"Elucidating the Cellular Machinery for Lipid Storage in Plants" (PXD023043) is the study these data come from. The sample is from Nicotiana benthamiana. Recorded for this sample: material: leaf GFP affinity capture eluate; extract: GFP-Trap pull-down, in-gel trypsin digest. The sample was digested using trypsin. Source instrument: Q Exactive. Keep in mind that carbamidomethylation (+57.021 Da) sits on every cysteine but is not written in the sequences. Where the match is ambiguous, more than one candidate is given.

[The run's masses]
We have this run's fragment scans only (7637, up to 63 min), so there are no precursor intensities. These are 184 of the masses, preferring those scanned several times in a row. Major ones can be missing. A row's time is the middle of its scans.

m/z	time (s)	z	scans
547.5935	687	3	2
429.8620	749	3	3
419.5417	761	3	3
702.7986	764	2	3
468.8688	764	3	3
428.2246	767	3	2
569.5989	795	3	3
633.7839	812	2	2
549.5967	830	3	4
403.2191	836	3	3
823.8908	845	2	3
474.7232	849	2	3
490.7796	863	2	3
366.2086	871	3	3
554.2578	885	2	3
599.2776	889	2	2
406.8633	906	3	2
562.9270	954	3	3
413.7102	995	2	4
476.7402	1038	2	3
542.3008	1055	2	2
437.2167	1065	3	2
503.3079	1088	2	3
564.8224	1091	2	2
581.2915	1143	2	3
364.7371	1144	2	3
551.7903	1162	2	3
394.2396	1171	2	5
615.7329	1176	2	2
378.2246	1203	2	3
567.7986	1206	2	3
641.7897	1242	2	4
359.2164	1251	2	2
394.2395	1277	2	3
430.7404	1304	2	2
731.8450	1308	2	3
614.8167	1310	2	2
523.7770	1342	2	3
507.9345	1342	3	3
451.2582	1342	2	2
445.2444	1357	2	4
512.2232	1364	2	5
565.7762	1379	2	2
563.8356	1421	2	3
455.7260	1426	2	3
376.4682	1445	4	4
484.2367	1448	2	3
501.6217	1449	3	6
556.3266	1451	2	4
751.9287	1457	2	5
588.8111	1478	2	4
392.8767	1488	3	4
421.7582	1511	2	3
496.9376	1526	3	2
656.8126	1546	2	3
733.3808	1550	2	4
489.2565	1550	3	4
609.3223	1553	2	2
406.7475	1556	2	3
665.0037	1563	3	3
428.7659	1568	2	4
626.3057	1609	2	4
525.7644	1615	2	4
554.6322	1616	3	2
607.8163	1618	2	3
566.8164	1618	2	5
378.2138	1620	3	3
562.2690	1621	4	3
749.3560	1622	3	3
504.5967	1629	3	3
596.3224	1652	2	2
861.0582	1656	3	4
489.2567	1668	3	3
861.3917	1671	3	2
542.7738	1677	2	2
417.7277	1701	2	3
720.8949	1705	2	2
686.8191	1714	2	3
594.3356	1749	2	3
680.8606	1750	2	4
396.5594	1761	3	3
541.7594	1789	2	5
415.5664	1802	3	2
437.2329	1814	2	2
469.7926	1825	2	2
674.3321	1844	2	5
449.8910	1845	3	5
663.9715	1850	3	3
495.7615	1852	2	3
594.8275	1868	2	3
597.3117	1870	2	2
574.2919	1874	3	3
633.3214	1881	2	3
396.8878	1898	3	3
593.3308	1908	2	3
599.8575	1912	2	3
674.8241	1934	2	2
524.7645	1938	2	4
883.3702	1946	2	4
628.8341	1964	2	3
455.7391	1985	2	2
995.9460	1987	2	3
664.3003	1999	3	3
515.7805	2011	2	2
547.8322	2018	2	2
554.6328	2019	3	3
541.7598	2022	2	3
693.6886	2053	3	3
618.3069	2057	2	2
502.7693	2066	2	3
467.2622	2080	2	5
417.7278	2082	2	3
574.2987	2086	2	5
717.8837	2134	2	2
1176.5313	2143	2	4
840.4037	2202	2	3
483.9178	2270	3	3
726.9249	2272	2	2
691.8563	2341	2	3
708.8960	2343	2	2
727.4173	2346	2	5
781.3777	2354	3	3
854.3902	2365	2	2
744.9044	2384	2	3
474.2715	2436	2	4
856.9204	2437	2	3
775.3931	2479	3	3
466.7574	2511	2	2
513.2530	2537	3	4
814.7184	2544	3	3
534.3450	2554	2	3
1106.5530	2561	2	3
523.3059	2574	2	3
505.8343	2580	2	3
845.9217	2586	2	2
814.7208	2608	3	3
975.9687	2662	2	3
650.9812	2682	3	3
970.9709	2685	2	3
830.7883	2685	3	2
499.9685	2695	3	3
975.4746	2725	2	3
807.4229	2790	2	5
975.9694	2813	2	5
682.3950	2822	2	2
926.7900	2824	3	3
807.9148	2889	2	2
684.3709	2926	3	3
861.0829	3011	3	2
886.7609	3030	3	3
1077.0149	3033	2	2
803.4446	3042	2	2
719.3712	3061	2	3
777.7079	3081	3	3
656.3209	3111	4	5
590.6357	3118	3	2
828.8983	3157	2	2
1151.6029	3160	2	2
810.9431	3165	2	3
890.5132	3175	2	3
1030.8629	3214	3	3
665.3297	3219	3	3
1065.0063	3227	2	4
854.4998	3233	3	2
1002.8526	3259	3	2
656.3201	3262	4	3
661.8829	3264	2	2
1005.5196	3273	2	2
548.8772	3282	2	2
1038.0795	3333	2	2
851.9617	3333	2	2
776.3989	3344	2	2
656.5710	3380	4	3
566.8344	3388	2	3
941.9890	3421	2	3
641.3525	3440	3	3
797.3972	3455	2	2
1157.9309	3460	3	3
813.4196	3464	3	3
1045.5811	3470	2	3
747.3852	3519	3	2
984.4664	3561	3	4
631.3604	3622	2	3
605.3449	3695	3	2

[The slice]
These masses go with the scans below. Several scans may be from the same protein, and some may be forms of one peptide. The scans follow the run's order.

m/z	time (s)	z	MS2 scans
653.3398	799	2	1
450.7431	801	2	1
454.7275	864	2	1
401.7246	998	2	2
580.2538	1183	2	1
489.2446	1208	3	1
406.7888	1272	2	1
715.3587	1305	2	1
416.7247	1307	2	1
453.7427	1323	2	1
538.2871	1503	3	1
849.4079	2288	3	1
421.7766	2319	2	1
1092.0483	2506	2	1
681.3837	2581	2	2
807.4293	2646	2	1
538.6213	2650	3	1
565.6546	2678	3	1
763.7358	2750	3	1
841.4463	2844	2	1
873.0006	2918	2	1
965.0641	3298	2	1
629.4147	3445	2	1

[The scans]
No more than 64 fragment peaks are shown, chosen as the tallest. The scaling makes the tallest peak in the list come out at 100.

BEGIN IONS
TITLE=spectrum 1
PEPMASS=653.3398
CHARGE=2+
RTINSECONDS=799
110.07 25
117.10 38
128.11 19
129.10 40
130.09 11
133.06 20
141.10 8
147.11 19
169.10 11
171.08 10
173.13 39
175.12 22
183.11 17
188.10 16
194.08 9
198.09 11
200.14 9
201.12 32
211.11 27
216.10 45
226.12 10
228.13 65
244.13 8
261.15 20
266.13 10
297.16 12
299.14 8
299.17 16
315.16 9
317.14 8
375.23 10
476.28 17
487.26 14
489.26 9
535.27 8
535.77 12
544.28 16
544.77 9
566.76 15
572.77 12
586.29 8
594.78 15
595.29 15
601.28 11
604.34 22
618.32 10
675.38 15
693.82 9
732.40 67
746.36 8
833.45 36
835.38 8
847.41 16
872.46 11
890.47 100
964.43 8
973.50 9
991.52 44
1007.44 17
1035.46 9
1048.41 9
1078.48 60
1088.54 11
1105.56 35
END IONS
Candidate: VTNTGTGAQTTVR
Conf.: 99%
Lower-ranked matches: n/a
Assignments:
ion	m/z
a2	173.13
y1	175.12
b2-H2O	183.11
TN-CO internal	188.10
TN-H2O internal	198.09
b2	201.12
TN internal	216.10
b3-H2O	297.16
TNT-H2O internal	299.14
b3	315.16
TNT internal	317.14
y3	375.23
y4	476.28
y10-H2O(2+)	487.26
y11-H2O(2+)	544.28
y11-NH3(2+)	544.77
y5	604.34
y6	675.38
y7	732.40
y8	833.45
y9-H2O	872.46
y9	890.47
y10-H2O	973.50
y10	991.52
y11-NH3	1088.54
y11	1105.56

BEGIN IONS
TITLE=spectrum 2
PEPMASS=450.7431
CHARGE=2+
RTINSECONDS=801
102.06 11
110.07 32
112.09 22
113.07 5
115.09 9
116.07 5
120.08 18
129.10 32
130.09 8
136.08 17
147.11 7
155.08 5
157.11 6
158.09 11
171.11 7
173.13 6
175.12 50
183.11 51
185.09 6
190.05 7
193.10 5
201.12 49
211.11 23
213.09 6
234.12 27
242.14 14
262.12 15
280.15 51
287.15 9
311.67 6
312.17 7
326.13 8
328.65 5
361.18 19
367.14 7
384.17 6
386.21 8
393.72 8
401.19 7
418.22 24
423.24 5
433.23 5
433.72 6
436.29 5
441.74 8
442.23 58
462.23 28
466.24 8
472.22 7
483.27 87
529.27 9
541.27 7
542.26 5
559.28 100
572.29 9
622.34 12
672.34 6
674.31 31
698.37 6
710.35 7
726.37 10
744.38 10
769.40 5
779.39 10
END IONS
Candidate: NFRPGPGR
Conf.: 99%
Lower-ranked matches: n/a
Assignments:
ion	m/z
imm. R-NH3	112.09
imm. F	120.08
y1-H2O	157.11
y1-NH3	158.09
y1	175.12
a2	234.12
y5(2+)	242.14
b2	262.12
y6-NH3(2+)	311.67
y3-NH3	312.17
y4	386.21
y7(2+)	393.72
b3-NH3	401.19
b3	418.22
precursor-H2O(2+)	441.74
precursor-NH3(2+)	442.23
y5-NH3	466.24
y5	483.27
b5	572.29
y6-NH3	622.34
a7	698.37
b7	726.37
y7-NH3	769.40
Probable second peptide in the scan: EVDPTGER, charge 2, m/z 451.71; its peaks: y3 361.18, y4 462.23, y5 559.28, y6 674.31

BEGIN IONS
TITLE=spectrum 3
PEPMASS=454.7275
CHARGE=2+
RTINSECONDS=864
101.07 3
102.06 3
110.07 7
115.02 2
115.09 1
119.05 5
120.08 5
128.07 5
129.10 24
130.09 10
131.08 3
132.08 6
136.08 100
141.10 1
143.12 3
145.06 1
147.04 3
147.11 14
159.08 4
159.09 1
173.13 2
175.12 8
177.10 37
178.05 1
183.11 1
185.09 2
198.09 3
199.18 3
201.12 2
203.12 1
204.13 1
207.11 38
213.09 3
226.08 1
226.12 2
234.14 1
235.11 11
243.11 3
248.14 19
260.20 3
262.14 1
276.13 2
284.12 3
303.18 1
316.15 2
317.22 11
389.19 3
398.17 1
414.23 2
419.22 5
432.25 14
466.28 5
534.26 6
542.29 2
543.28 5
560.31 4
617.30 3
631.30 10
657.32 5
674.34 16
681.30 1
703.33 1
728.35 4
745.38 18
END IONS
Candidate: YANQN(+0.98)GLK
Conf.: 99%
Lower-ranked matches: n/a
Assignments:
ion	m/z
imm. Q	101.07
y1-H2O	129.10
y1-NH3	130.09
imm. Y	136.08
y1	147.11
a2	207.11
b2	235.11
NQ internal	243.11
y2	260.20
y3	317.22
y4-H2O	414.23
y4	432.25
y5-NH3	543.28
y5	560.31
y6-NH3	657.32
y6	674.34
y7-NH3	728.35
y7	745.38

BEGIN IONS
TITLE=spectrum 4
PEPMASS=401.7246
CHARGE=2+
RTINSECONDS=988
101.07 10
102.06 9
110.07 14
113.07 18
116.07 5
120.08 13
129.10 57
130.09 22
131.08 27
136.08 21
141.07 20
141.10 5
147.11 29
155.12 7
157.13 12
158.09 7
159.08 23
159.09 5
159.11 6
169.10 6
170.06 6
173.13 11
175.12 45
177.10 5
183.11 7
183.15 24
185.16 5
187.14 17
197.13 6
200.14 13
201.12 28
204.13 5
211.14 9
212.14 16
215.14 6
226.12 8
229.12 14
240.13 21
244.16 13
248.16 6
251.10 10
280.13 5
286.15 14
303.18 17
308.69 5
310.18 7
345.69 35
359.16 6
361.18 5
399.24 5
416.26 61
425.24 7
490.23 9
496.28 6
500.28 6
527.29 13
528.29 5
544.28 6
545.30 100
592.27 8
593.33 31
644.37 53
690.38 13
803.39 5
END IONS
Candidate: GTVELQR
Conf.: 90%
Lower-ranked matches: n/a
Assignments:
ion	m/z
imm. Q	101.07
imm. E	102.06
a2	131.08
b2-H2O	141.07
y1-NH3	158.09
b2	159.08
TV-CO internal	173.13
y1	175.12
TV-H2O internal	183.11
TV internal	201.12
VE internal	229.12
b3-H2O	240.13
y2-NH3	286.15
y2	303.18
y3-NH3	399.24
y3	416.26
y4-H2O	527.29
y4	545.30
y5	644.37

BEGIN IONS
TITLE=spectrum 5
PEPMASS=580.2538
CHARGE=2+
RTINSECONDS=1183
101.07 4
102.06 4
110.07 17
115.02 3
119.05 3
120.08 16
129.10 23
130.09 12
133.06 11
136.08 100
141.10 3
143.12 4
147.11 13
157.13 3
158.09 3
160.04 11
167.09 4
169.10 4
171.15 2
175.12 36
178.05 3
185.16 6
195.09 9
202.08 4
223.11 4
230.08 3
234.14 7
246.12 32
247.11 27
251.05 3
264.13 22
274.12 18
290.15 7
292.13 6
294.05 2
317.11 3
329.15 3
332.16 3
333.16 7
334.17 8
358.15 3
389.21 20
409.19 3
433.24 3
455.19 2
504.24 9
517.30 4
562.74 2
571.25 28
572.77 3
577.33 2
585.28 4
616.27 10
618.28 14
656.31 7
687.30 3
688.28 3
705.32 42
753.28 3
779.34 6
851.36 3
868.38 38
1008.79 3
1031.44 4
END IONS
Candidate: QYYSNDVDR
Conf.: 99%
Lower-ranked matches: n/a
Assignments:
ion	m/z
a1	101.07
imm. Y	136.08
y1-NH3	158.09
y1	175.12
ND internal	230.08
a2	264.13
b2-H2O	274.12
y2	290.15
b2	292.13
SND internal	317.11
NDV internal	329.15
y3	389.21
b3	455.19
y4	504.24
precursor-H2O(2+)	571.25
y5	618.28
y6-H2O	687.30
y6	705.32
b6-H2O	753.28
y7	868.38
y8	1031.44

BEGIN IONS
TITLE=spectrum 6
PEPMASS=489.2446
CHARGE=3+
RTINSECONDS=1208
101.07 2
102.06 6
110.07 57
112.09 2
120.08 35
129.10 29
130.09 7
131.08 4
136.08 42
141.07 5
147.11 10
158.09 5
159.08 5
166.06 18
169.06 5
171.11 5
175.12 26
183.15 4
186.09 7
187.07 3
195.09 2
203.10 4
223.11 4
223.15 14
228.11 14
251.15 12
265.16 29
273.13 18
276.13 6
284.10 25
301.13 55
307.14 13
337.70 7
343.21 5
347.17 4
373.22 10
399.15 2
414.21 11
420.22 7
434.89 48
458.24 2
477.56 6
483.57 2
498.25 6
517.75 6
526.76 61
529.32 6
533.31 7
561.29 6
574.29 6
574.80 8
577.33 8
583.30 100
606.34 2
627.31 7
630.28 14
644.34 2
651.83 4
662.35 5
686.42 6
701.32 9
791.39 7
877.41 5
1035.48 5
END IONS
Candidate: YHLGTSYDRPTR
Conf.: 99%
Lower-ranked matches: n/a
Assignments:
ion	m/z
imm. H	110.07
imm. R-NH3	112.09
GT-CO internal	131.08
imm. Y	136.08
GT-H2O internal	141.07
y1-NH3	158.09
GT internal	159.08
LG internal	171.11
y1	175.12
HL-CO internal	223.15
HL internal	251.15
y4(2+)	265.16
a2	273.13
b2	301.13
y3	373.22
b3	414.21
y11(3+)	434.89
precursor-NH3(3+)	483.57
y8(2+)	498.25
y9-H2O(2+)	517.75
y9(2+)	526.76
y4	529.32
y10-H2O(2+)	574.29
y10-H2O(2+) M+1	574.80
y10(2+)	583.30
y5-NH3	627.31
y5	644.34
y11(2+)	651.83
y7-NH3	877.41
y9-NH3	1035.48

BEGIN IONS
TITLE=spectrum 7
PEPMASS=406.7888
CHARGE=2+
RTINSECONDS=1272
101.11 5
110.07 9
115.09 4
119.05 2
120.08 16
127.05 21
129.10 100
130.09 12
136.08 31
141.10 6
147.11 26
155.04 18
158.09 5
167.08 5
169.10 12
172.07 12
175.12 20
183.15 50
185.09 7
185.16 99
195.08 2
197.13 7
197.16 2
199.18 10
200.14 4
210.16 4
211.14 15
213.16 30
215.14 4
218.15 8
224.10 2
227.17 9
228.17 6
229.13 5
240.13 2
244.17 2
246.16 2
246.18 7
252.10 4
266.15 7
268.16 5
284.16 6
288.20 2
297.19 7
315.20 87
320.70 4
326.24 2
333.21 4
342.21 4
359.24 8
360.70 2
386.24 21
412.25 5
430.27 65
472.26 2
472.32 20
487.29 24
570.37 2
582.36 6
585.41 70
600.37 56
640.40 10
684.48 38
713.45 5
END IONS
Candidate: KVIILAR
Conf.: 99%
Lower-ranked matches: n/a
Assignments:
ion	m/z
a1	101.11
y1-NH3	158.09
y1	175.12
b2-H2O	210.16
b2-NH3	211.14
b2	228.17
y2-NH3	229.13
y2	246.16
y3-NH3	342.21
y3	359.24
y4	472.32
y5	585.41
y6	684.48

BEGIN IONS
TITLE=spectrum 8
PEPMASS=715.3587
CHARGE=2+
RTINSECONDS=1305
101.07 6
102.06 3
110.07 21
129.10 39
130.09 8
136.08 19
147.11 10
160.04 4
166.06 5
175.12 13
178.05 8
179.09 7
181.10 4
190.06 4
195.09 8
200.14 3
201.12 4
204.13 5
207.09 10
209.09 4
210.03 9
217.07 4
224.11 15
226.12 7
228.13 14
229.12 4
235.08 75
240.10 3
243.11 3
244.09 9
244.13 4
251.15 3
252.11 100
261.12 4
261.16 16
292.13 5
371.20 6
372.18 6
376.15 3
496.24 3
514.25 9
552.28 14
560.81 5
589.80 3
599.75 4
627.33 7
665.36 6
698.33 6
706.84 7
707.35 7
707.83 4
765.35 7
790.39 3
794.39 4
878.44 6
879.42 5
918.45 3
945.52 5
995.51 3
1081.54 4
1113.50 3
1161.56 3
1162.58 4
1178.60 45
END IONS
Candidate: NHPSSLEIYQNK
Conf.: 99%
Lower-ranked matches: n/a
Assignments:
ion	m/z
imm. Q	101.07
imm. E	102.06
imm. H	110.07
y1-H2O	129.10
y1-NH3	130.09
imm. Y	136.08
y1	147.11
SL internal	201.12
a2	224.11
b2-NH3	235.08
QN internal	243.11
y2-NH3	244.13
b2	252.11
y2	261.16
YQ internal	292.13
y3-H2O	371.20
y3-NH3	372.18
PSSLE internal	514.25
y4	552.28
y10(2+)	589.80
PSSLEI internal	627.33
y5	665.36
precursor-NH3(2+)	706.84
b7	765.35
y6	794.39
b8	878.44
y9	1081.54
y10-NH3	1161.56
y10-NH3 M+1	1162.58
y10	1178.60

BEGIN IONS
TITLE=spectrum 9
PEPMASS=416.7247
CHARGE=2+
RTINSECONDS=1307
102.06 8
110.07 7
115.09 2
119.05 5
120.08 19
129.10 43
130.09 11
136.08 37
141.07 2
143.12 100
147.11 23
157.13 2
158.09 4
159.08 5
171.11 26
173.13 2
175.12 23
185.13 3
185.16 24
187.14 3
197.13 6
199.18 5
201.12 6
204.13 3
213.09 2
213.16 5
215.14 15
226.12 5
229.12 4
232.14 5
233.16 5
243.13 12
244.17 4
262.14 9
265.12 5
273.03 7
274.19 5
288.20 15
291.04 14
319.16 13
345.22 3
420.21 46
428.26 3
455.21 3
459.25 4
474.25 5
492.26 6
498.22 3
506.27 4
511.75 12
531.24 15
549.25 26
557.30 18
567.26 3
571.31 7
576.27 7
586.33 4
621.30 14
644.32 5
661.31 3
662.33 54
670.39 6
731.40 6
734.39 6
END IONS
Candidate: GLLETGDK
Conf.: 99%
Lower-ranked matches: n/a
Assignments:
ion	m/z
imm. E	102.06
y1-H2O	129.10
y1-NH3	130.09
TG-H2O internal	141.07
a2	143.12
y1	147.11
TG internal	159.08
b2	171.11
LE-CO internal	215.14
LE internal	243.13
y2	262.14
y3	319.16
y4	420.21
y5-H2O	531.24
y5	549.25
b6	571.31
y6-H2O	644.32
y6	662.33

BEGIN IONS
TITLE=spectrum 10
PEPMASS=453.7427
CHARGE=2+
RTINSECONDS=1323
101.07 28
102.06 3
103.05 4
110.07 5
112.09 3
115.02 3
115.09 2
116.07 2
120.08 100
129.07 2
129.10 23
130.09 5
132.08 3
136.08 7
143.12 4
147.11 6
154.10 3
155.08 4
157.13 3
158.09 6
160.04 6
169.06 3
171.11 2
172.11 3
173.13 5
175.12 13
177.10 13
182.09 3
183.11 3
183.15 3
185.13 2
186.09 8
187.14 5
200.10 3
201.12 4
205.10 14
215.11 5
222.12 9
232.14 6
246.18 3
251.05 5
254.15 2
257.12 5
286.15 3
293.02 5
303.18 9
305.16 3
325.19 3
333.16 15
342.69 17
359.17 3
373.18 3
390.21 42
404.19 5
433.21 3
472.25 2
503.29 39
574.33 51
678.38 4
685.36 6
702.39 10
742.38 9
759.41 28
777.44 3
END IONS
Candidate: FGQALSAGR
Conf.: 99%
Lower-ranked matches: n/a
Assignments:
ion	m/z
imm. Q	101.07
imm. R-NH3	112.09
imm. F	120.08
AG internal	129.07
AL-CO internal	157.13
y1-NH3	158.09
QA-CO internal	172.11
LS-CO internal	173.13
y1	175.12
a2	177.10
LS-H2O internal	183.11
AL internal	185.13
GQ internal	186.09
QA internal	200.10
LS internal	201.12
b2	205.10
y2-NH3	215.11
y2	232.14
GQA internal	257.12
y3-NH3	286.15
y3	303.18
a3	305.16
b3	333.16
y7-H2O(2+)	342.69
y4-NH3	373.18
y4	390.21
b4	404.19
y5	503.29
y6	574.33
y7-NH3	685.36
y7	702.39
y8-NH3	742.38
y8	759.41

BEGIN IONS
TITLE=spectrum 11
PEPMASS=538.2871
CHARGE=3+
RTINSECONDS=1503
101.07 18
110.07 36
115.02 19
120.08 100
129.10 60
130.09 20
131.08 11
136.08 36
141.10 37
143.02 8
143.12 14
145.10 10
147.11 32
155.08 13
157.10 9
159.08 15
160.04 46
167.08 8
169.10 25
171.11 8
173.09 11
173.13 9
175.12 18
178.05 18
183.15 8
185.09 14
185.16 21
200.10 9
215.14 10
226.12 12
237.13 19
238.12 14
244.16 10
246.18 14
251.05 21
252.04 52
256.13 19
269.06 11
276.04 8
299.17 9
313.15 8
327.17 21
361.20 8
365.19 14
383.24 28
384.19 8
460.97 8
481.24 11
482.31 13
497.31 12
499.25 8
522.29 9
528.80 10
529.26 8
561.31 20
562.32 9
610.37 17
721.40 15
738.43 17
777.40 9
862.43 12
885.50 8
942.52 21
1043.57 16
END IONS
Candidate: APSAATATGFQQVHVK
Conf.: 99%
Lower-ranked matches: n/a
Assignments:
ion	m/z
imm. Q	101.07
imm. H	110.07
imm. F	120.08
y1-H2O	129.10
y1-NH3	130.09
SA-CO internal	131.08
a2	141.10
AT-CO internal	145.10
y1	147.11
AT-H2O internal	155.08
PS-CO internal	157.10
SA internal	159.08
PS-H2O internal	167.08
b2	169.10
AT internal	173.09
PS internal	185.09
VH internal	237.13
b3-H2O	238.12
y2	246.18
b3	256.13
a4	299.17
b4	327.17
y6-NH3(2+)	361.20
y3	383.24
b6-H2O	481.24
y4	482.31
b6	499.25
y9(2+)	522.29
y5	610.37
y6-NH3	721.40
y6	738.43
y7	885.50
y8	942.52
y9	1043.57

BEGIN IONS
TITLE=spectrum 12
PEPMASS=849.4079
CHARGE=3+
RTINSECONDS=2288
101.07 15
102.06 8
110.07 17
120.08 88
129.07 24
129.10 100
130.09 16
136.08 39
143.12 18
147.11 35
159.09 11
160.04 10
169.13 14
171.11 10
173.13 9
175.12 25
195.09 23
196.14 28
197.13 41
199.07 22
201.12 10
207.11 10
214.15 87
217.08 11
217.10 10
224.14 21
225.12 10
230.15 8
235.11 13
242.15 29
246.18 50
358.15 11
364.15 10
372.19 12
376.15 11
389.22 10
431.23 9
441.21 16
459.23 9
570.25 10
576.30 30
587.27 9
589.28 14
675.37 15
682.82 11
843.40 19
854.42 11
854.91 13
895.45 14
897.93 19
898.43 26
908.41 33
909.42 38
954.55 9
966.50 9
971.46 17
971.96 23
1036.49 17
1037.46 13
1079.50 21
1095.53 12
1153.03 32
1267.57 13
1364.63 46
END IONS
Candidate: QIFSEFSGGTKPGDEAGYVGTGDVK
Conf.: 99%
Lower-ranked matches: n/a
Assignments:
ion	m/z
a1	101.07
imm. E	102.06
imm. F	120.08
AG internal	129.07
y1-H2O	129.10
y1-NH3	130.09
imm. Y	136.08
y1	147.11
FS-CO internal	207.11
a2	214.15
b2-H2O	224.14
b2-NH3	225.12
TK internal	230.15
FS internal	235.11
b2	242.15
y2	246.18
FSE internal	364.15
b3-NH3	372.19
b3	389.22
b4-NH3	459.23
y6	576.30
y7	675.37
y14(2+)	682.82
precursor-H2O(3+)	843.40
y18(2+)	854.42
y9	895.45
y19(2+)	897.93
y19(2+) M+1	898.43
y10	966.50
y20(2+)	971.46
y20(2+) M+1	971.96
b10-NH3	1037.46
y22(2+)	1079.50
y11	1095.53
y23(2+)	1153.03
y13	1267.57
y14	1364.63

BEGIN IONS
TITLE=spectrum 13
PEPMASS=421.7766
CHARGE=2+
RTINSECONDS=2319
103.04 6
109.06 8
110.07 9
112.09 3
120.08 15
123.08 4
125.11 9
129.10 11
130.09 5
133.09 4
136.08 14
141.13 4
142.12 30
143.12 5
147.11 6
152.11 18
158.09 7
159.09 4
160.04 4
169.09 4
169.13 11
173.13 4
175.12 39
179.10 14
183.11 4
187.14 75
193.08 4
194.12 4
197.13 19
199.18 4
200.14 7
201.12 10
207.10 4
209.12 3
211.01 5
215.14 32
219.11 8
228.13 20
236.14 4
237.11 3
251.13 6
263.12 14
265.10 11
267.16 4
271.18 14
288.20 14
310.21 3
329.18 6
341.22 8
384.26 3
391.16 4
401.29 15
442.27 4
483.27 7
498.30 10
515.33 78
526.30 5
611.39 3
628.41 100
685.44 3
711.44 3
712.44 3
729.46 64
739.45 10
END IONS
Candidate: LTINILR
Conf.: 99%
Lower-ranked matches: n/a
Assignments:
ion	m/z
imm. R-NH3	112.09
y1-NH3	158.09
y1	175.12
a2	187.14
b2-H2O	197.13
IN-CO internal	200.14
b2	215.14
IN internal	228.13
y2-NH3	271.18
y2	288.20
b3-H2O	310.21
TIN internal	329.18
INI internal	341.22
y3-NH3	384.26
y3	401.29
b4	442.27
y4-NH3	498.30
y4	515.33
y5-NH3	611.39
y5	628.41
y6-H2O	711.44
y6-NH3	712.44
y6	729.46

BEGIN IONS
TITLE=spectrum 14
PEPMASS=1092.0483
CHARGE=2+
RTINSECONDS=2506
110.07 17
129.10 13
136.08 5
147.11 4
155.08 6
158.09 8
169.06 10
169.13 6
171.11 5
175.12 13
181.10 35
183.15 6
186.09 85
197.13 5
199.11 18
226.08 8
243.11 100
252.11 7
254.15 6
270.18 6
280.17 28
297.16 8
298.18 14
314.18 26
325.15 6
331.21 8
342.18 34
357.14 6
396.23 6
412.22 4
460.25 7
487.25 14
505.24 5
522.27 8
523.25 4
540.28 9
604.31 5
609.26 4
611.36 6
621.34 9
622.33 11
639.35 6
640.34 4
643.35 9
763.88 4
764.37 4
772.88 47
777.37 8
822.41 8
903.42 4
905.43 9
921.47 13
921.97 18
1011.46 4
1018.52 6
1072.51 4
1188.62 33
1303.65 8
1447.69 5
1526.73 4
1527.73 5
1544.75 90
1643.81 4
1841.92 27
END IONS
Candidate: NAGVPTVPGSDGLLQSTEEGVR
Conf.: 99%
Lower-ranked matches: n/a
Assignments:
ion	m/z
PG internal	155.08
a2	158.09
b2-NH3	169.06
VP-CO internal	169.13
GL internal	171.11
y1	175.12
PT-H2O internal	181.10
b2	186.09
VP internal	197.13
PT internal	199.11
b3-NH3	226.08
b3	243.11
GVP internal	254.15
VPT-H2O internal	280.17
VPT internal	298.18
y3-NH3	314.18
b4-NH3	325.15
y3	331.21
b4	342.18
PGSD internal	357.14
y4	460.25
b6-H2O	522.27
b6-NH3	523.25
b6	540.28
b7-H2O	621.34
b7	639.35
y15-H2O(2+)	763.88
y15-NH3(2+)	764.37
y15(2+)	772.88
y7	777.37
y16(2+)	822.41
y8	905.43
y18(2+)	921.47
y18(2+) M+1	921.97
y9	1018.52
y11	1188.62
y12	1303.65
y15-NH3	1527.73
y15	1544.75
y16	1643.81
y18	1841.92

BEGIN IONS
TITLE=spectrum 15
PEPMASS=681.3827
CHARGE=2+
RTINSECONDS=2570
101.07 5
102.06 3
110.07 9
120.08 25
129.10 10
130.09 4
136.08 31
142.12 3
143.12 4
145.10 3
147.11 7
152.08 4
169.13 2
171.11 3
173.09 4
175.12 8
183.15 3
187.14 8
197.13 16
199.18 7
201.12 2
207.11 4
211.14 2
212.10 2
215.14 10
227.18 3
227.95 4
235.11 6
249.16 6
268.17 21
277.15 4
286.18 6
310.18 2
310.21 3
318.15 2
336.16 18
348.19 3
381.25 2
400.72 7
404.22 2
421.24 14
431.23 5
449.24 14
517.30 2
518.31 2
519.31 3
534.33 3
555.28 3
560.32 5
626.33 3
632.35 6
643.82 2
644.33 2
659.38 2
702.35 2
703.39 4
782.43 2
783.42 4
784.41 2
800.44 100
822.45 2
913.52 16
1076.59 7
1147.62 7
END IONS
Candidate: ITAYLPAGGPFVR
Conf.: 99%
Lower-ranked matches: n/a
Assignments:
ion	m/z
imm. F	120.08
imm. Y	136.08
TA-CO internal	145.10
TA internal	173.09
y1	175.12
LP-CO internal	183.15
a2	187.14
b2-H2O	197.13
AY-CO internal	207.11
LP internal	211.14
GGP internal	212.10
b2	215.14
AY internal	235.11
YL-CO internal	249.16
b3-H2O	268.17
YL internal	277.15
b3	286.18
TAY-H2O internal	318.15
TAY internal	336.16
AYL internal	348.19
y8(2+)	400.72
a4	421.24
b4-H2O	431.23
b4	449.24
y4	518.31
y6	632.35
b6	659.38
y7	703.39
y8-NH3	783.42
y8	800.44
y9	913.52
y10	1076.59
y11	1147.62

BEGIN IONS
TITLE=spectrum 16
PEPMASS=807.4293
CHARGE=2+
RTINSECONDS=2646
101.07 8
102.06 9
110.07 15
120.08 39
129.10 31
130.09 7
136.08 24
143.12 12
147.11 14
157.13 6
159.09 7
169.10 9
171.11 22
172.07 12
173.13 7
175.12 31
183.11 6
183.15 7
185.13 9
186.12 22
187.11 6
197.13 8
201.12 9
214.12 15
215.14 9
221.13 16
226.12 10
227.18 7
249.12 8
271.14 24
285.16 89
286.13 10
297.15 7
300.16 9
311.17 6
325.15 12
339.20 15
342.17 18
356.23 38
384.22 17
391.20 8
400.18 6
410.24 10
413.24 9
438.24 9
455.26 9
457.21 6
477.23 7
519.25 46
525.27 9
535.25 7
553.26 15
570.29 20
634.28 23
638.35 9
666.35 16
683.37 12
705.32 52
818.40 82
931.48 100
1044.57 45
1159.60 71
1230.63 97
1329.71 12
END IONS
Candidate: IGNVADIIIADQSER
Conf.: 99%
Lower-ranked matches: n/a
Assignments:
ion	m/z
imm. Q	101.07
imm. E	102.06
a2	143.12
IA-CO internal	157.13
b2	171.11
GN internal	172.07
y1	175.12
IA internal	185.13
NV-CO internal	186.12
NV internal	214.12
II internal	227.18
GNV internal	271.14
b3	285.16
ADI internal	300.16
a4	356.23
b4	384.22
y3	391.20
NVAD internal	400.18
ADII internal	413.24
b5-NH3	438.24
b5	455.26
y4	519.25
b6-NH3	553.26
b6	570.29
y5	634.28
b7-NH3	666.35
b7	683.37
y6	705.32
y7	818.40
y8	931.48
y9	1044.57
y10	1159.60
y11	1230.63
y12	1329.71

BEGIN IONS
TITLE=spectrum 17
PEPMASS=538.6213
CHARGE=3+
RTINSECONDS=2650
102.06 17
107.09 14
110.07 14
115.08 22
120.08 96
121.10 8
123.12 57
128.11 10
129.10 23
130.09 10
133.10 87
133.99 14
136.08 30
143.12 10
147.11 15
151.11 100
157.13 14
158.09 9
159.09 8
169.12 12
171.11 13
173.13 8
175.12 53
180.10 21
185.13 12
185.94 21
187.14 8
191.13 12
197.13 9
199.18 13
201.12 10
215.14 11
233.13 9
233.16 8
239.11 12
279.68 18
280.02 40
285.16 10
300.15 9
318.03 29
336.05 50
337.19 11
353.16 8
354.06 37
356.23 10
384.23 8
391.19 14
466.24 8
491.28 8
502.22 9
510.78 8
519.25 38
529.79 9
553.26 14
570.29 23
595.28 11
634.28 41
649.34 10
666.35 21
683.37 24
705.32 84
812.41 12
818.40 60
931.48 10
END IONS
The same neutral mass as scan 16, in a different charge state and at about the same time. The peaks in common include scan 16's b7, y1, y3, y4, y5, y6, y7 and y8.
Candidate: IGNVADIIIADQSER
Conf.: 99%
Lower-ranked matches: n/a
Assignments:
ion	m/z
imm. E	102.06
a2	143.12
y1-NH3	158.09
b2	171.11
y1	175.12
b3	285.16
ADI internal	300.15
a4	356.23
b4	384.23
y3	391.19
y8(2+)	466.24
y4-NH3	502.22
y4	519.25
b6-NH3	553.26
b6	570.29
y5	634.28
b7-NH3	666.35
b7	683.37
y6	705.32
y7	818.40
y8	931.48

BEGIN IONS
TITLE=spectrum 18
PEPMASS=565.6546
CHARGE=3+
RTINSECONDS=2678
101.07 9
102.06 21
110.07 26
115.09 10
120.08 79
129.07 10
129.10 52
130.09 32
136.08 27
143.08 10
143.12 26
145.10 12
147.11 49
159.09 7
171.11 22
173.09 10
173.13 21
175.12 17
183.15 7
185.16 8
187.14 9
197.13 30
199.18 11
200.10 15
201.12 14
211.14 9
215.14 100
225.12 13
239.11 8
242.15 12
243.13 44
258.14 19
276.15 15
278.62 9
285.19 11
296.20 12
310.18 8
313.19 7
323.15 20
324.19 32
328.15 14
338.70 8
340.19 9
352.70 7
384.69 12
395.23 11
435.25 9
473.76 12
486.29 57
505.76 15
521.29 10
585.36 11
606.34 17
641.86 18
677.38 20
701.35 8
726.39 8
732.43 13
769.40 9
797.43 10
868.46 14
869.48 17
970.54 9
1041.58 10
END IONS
Candidate: ELVAAGLATHFVPLEK
Conf.: 99%
Lower-ranked matches: n/a
Assignments:
ion	m/z
AG-CO internal	101.07
a1	102.06
imm. H	110.07
AA-CO internal	115.09
imm. F	120.08
AG internal	129.07
y1-H2O	129.10
y1-NH3	130.09
AA internal	143.08
VA-CO internal	143.12
AT-CO internal	145.10
y1	147.11
VA internal	171.11
AT internal	173.09
PL-CO internal	183.15
VP internal	197.13
AAG internal	200.10
PL internal	211.14
a2	215.14
b2-H2O	225.12
TH internal	239.11
VAA internal	242.15
b2	243.13
y2-H2O	258.14
y2	276.15
AAGL internal	313.19
b3-H2O	324.19
PLE internal	340.19
b4-H2O	395.23
y7(2+)	435.25
y4	486.29
y9(2+)	521.29
y5	585.36
y11(2+)	606.34
y12(2+)	641.86
y13(2+)	677.38
y6	732.43
y7	869.48
y8	970.54
y9	1041.58

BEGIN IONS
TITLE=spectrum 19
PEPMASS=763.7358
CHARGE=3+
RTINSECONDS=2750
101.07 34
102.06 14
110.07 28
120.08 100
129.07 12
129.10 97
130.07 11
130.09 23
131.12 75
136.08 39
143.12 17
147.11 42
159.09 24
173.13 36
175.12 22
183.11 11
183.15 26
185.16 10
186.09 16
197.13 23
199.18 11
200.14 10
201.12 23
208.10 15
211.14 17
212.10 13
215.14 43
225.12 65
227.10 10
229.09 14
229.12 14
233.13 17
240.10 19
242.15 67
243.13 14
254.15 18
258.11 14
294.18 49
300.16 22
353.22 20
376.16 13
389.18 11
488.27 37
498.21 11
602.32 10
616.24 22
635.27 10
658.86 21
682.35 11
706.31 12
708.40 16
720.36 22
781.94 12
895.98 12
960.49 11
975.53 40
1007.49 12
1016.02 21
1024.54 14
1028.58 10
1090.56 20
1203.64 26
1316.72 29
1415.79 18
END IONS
Candidate: LQQENNFVILDVRPEAEFK
Conf.: 99%
Lower-ranked matches: n/a
Assignments:
ion	m/z
imm. Q	101.07
imm. E	102.06
imm. F	120.08
y1-H2O	129.10
y1-NH3	130.09
y1	147.11
LD-CO internal	201.12
b2-NH3	225.12
PE internal	227.10
NN internal	229.09
LD internal	229.12
QE-H2O internal	240.10
b2	242.15
QE internal	258.11
y2	294.18
NNF internal	376.16
y8(2+)	488.27
y10(2+)	602.32
y11(2+)	658.86
y12(2+)	708.40
y6	720.36
y13(2+)	781.94
y15(2+)	895.98
y16(2+)	960.49
y8	975.53
y17-NH3(2+)	1016.02
y17(2+)	1024.54
y9	1090.56
y10	1203.64
y11	1316.72
y12	1415.79

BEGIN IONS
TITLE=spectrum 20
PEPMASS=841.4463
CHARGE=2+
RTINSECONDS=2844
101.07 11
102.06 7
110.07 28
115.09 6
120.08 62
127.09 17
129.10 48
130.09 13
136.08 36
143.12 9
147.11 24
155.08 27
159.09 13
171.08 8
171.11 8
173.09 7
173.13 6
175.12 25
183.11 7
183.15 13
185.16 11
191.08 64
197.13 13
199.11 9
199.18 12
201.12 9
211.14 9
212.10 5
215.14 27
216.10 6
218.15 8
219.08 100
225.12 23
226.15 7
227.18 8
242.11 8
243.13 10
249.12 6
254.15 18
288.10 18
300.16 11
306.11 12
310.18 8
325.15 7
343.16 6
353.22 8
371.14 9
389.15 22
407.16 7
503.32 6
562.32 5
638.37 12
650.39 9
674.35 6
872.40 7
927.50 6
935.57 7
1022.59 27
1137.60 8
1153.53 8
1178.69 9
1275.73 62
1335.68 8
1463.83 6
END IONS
Candidate: M(+15.99)ASTPGVSATLFTALAK
Conf.: 99%
Lower-ranked matches: n/a
Assignments:
ion	m/z
imm. F	120.08
y1-H2O	129.10
y1-NH3	130.09
y1	147.11
b2-CH4SO	155.08
TP-CO internal	171.11
AT internal	173.09
a2	191.08
TL-H2O internal	197.13
TP internal	199.11
y2-NH3	201.12
TL internal	215.14
y2	218.15
b2	219.08
b3-CH4SO	242.11
FT internal	249.12
PGV internal	254.15
b3-H2O	288.10
b3	306.11
b4-CH4SO	343.16
b4-H2O	389.15
b4	407.16
y5	503.32
y13(2+)	638.37
y6	650.39
y9	935.57
y10	1022.59
y12	1178.69
y13	1275.73
y15	1463.83

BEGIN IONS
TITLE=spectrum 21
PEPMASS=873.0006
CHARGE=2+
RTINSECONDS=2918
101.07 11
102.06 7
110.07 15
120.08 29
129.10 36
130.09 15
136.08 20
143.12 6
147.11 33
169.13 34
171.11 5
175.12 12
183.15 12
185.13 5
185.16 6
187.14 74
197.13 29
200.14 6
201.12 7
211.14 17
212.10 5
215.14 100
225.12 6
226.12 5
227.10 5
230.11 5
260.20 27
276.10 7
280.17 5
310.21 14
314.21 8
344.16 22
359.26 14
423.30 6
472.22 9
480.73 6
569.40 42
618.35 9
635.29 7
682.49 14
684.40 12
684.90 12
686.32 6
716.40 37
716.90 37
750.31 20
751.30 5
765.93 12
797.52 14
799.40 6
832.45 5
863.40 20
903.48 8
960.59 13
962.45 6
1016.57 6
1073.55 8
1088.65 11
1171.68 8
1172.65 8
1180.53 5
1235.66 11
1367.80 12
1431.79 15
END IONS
Candidate: TIVPVM(+15.99)QYDIPIVIK
Conf.: 99%
Lower-ranked matches: n/a
Assignments:
ion	m/z
imm. Q	101.07
y1-H2O	129.10
y1-NH3	130.09
imm. Y	136.08
y1	147.11
IP-CO internal	183.15
a2	187.14
b2-H2O	197.13
IP internal	211.14
b2	215.14
y2	260.20
M(+15.99)Q internal	276.10
IVP internal	310.21
b3	314.21
PVM(+15.99) internal	344.16
y3	359.26
IPIV internal	423.30
PVM(+15.99)Q internal	472.22
y5	569.40
PVM(+15.99)QY internal	635.29
y6	682.49
y12-CH4SO(2+)	684.40
y12-CH4SO(2+) M+1	684.90
y12(2+)	716.40
y12(2+) M+1	716.90
PVM(+15.99)QYD internal	750.31
y13(2+)	765.93
y7	797.52
y10	1235.66
y12-CH4SO	1367.80
y12	1431.79

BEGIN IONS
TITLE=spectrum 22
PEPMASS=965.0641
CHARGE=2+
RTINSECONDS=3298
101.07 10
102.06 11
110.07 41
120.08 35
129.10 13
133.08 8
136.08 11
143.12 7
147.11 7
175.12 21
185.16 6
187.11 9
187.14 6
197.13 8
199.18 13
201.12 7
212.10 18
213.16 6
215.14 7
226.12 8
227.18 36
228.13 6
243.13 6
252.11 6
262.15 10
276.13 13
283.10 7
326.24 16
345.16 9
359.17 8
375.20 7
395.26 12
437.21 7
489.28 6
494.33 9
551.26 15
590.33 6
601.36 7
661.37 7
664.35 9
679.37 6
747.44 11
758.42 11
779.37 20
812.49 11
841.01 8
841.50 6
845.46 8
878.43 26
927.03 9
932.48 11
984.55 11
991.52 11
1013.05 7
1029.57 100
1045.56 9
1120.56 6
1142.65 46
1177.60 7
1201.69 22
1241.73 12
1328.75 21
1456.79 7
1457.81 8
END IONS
Candidate: LLVFQSVLPSTGIGALSAR
Conf.: 90%
Lower-ranked matches: n/a
Assignments:
ion	m/z
imm. Q	101.07
imm. F	120.08
y1	175.12
a2	199.18
b2	227.18
GIG internal	228.13
b3	326.24
VFQ internal	375.20
y11	1029.57
y12	1142.65
y13	1241.73
y14	1328.75

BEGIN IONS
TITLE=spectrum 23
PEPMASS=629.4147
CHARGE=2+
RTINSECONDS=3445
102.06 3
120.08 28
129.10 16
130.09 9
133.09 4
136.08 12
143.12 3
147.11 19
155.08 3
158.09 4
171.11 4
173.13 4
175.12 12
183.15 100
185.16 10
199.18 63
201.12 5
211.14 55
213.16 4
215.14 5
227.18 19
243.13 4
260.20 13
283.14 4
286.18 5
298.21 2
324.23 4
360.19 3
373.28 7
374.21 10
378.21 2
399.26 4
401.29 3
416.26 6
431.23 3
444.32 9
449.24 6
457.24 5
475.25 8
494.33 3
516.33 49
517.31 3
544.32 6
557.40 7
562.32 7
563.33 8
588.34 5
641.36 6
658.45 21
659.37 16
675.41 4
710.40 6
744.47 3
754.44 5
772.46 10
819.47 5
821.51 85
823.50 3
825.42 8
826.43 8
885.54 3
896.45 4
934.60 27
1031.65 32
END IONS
Candidate: LLPLYTLALLK
Conf.: 99%
Lower-ranked matches: n/a
Assignments:
ion	m/z
y1-H2O	129.10
y1-NH3	130.09
imm. Y	136.08
y1	147.11
LP-CO internal	183.15
a2	199.18
LP internal	211.14
TL internal	215.14
b2	227.18
y2	260.20
TLA internal	286.18
LAL internal	298.21
b3	324.23
y3	373.28
PLY internal	374.21
TLAL internal	399.26
y4	444.32
YTLA internal	449.24
PLYT internal	475.25
y9(2+)	516.33
y5	557.40
PLYTL internal	588.34
y6	658.45
y7	821.51
b8	885.54
y8	934.60
y9	1031.65

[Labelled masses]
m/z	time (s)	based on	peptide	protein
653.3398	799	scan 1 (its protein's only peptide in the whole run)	VTNTGTGAQTTVR	Wound-induced protein WIN1-like (A0A1U7XVD4) (rests on one peptide)
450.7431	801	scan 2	NFRPGPGR	Biotin carboxylase (A0A1U7VAS9)
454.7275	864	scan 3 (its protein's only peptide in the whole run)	YANQN(+0.98)GLK	Transmembrane 9 superfamily member (A0A1U7XF86) (rests on one peptide)
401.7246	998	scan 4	GTVELQR	Bifunctional aspartokinase/homoserine dehydrogenase, chloroplastic (A0A1S4A693)
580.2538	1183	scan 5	QYYSNDVDR	2-oxoglutarate dehydrogenase, mitochondrial (A0A1U7V7J1)
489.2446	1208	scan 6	YHLGTSYDRPTR	2-oxoglutarate dehydrogenase, mitochondrial (A0A1U7V7J1)
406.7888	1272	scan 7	KVIILAR	Bifunctional aspartokinase/homoserine dehydrogenase, chloroplastic (A0A1S4A693)
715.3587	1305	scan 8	NHPSSLEIYQNK	2-oxoglutarate dehydrogenase, mitochondrial (A0A1U7V7J1)
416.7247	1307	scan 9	GLLETGDK	Bifunctional aspartokinase/homoserine dehydrogenase, chloroplastic (A0A1S4A693)
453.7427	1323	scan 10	FGQALSAGR	Bifunctional aspartokinase/homoserine dehydrogenase, chloroplastic (A0A1S4A693)
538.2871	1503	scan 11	APSAATATGFQQVHVK	a variant or close relative of 2-oxoglutarate dehydrogenase, mitochondrial (A0A1U7V7J1)
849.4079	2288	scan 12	QIFSEFSGGTKPGDEAGYVGTGDVK	2-oxoglutarate dehydrogenase, mitochondrial (A0A1U7V7J1)
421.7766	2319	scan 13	LTINILR	3-hydroxyisobutyryl-CoA hydrolase (A0A1U7W9Q9)
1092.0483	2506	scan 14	NAGVPTVPGSDGLLQSTEEGVR	Biotin carboxylase (A0A1U7VAS9)
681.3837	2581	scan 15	ITAYLPAGGPFVR	Biotin carboxylase (A0A1U7VAS9)
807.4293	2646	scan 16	IGNVADIIIADQSER	a variant or close relative of Bifunctional aspartokinase/homoserine dehydrogenase, chloroplastic (A0A1S4A693)
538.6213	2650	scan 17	IGNVADIIIADQSER	a variant or close relative of Bifunctional aspartokinase/homoserine dehydrogenase, chloroplastic (A0A1S4A693)
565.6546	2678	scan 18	ELVAAGLATHFVPLEK	3-hydroxyisobutyryl-CoA hydrolase (A0A1U7W9Q9)
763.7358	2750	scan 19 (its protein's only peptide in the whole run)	LQQENNFVILDVRPEAEFK	Rhodanese-like domain-containing protein 14, chloroplastic (A0A1U7WMZ5) (rests on one peptide)
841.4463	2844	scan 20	M(+15.99)ASTPGVSATLFTALAK	Bifunctional aspartokinase/homoserine dehydrogenase, chloroplastic (A0A1S4A693)
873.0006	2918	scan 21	TIVPVM(+15.99)QYDIPIVIK	Bifunctional aspartokinase/homoserine dehydrogenase, chloroplastic (A0A1S4A693)
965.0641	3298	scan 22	LLVFQSVLPSTGIGALSAR	Protein transport protein Sec24-like At4g32640 (A0A1U7VL17)
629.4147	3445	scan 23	LLPLYTLALLK	Protein transport protein Sec24-like At4g32640 (A0A1U7VL17)

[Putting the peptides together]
- Scans 2, 14 and 15: 3 peptides of Biotin carboxylase (LOC104211567, A0A1U7VAS9, Nicotiana sylvestris). These scans cover residues 194-215 and 416-436 of its 536 residues.
- Scans 4, 7, 9, 10, 16, 17, 20 and 21: 7 peptides of Bifunctional aspartokinase/homoserine dehydrogenase, chloroplastic (LOC107794170, A0A1S4A693, Nicotiana tabacum) or of its close relatives.
- Scans 5, 6, 8, 11 and 12: 5 peptides of 2-oxoglutarate dehydrogenase, mitochondrial (LOC104213194, A0A1U7V7J1, Nicotiana sylvestris) or of its close relatives.
- Scans 13 and 18: 2 peptides of 3-hydroxyisobutyryl-CoA hydrolase (LOC104224080, A0A1U7W9Q9, Nicotiana sylvestris). These scans cover residues 179-194 and 306-312 of its 384 residues.
- Scans 22 and 23: 2 peptides of Protein transport protein Sec24-like At4g32640 (LOC104218291, A0A1U7VL17, Nicotiana sylvestris). These scans cover residues 634-652 and 901-911 of its 1091 residues.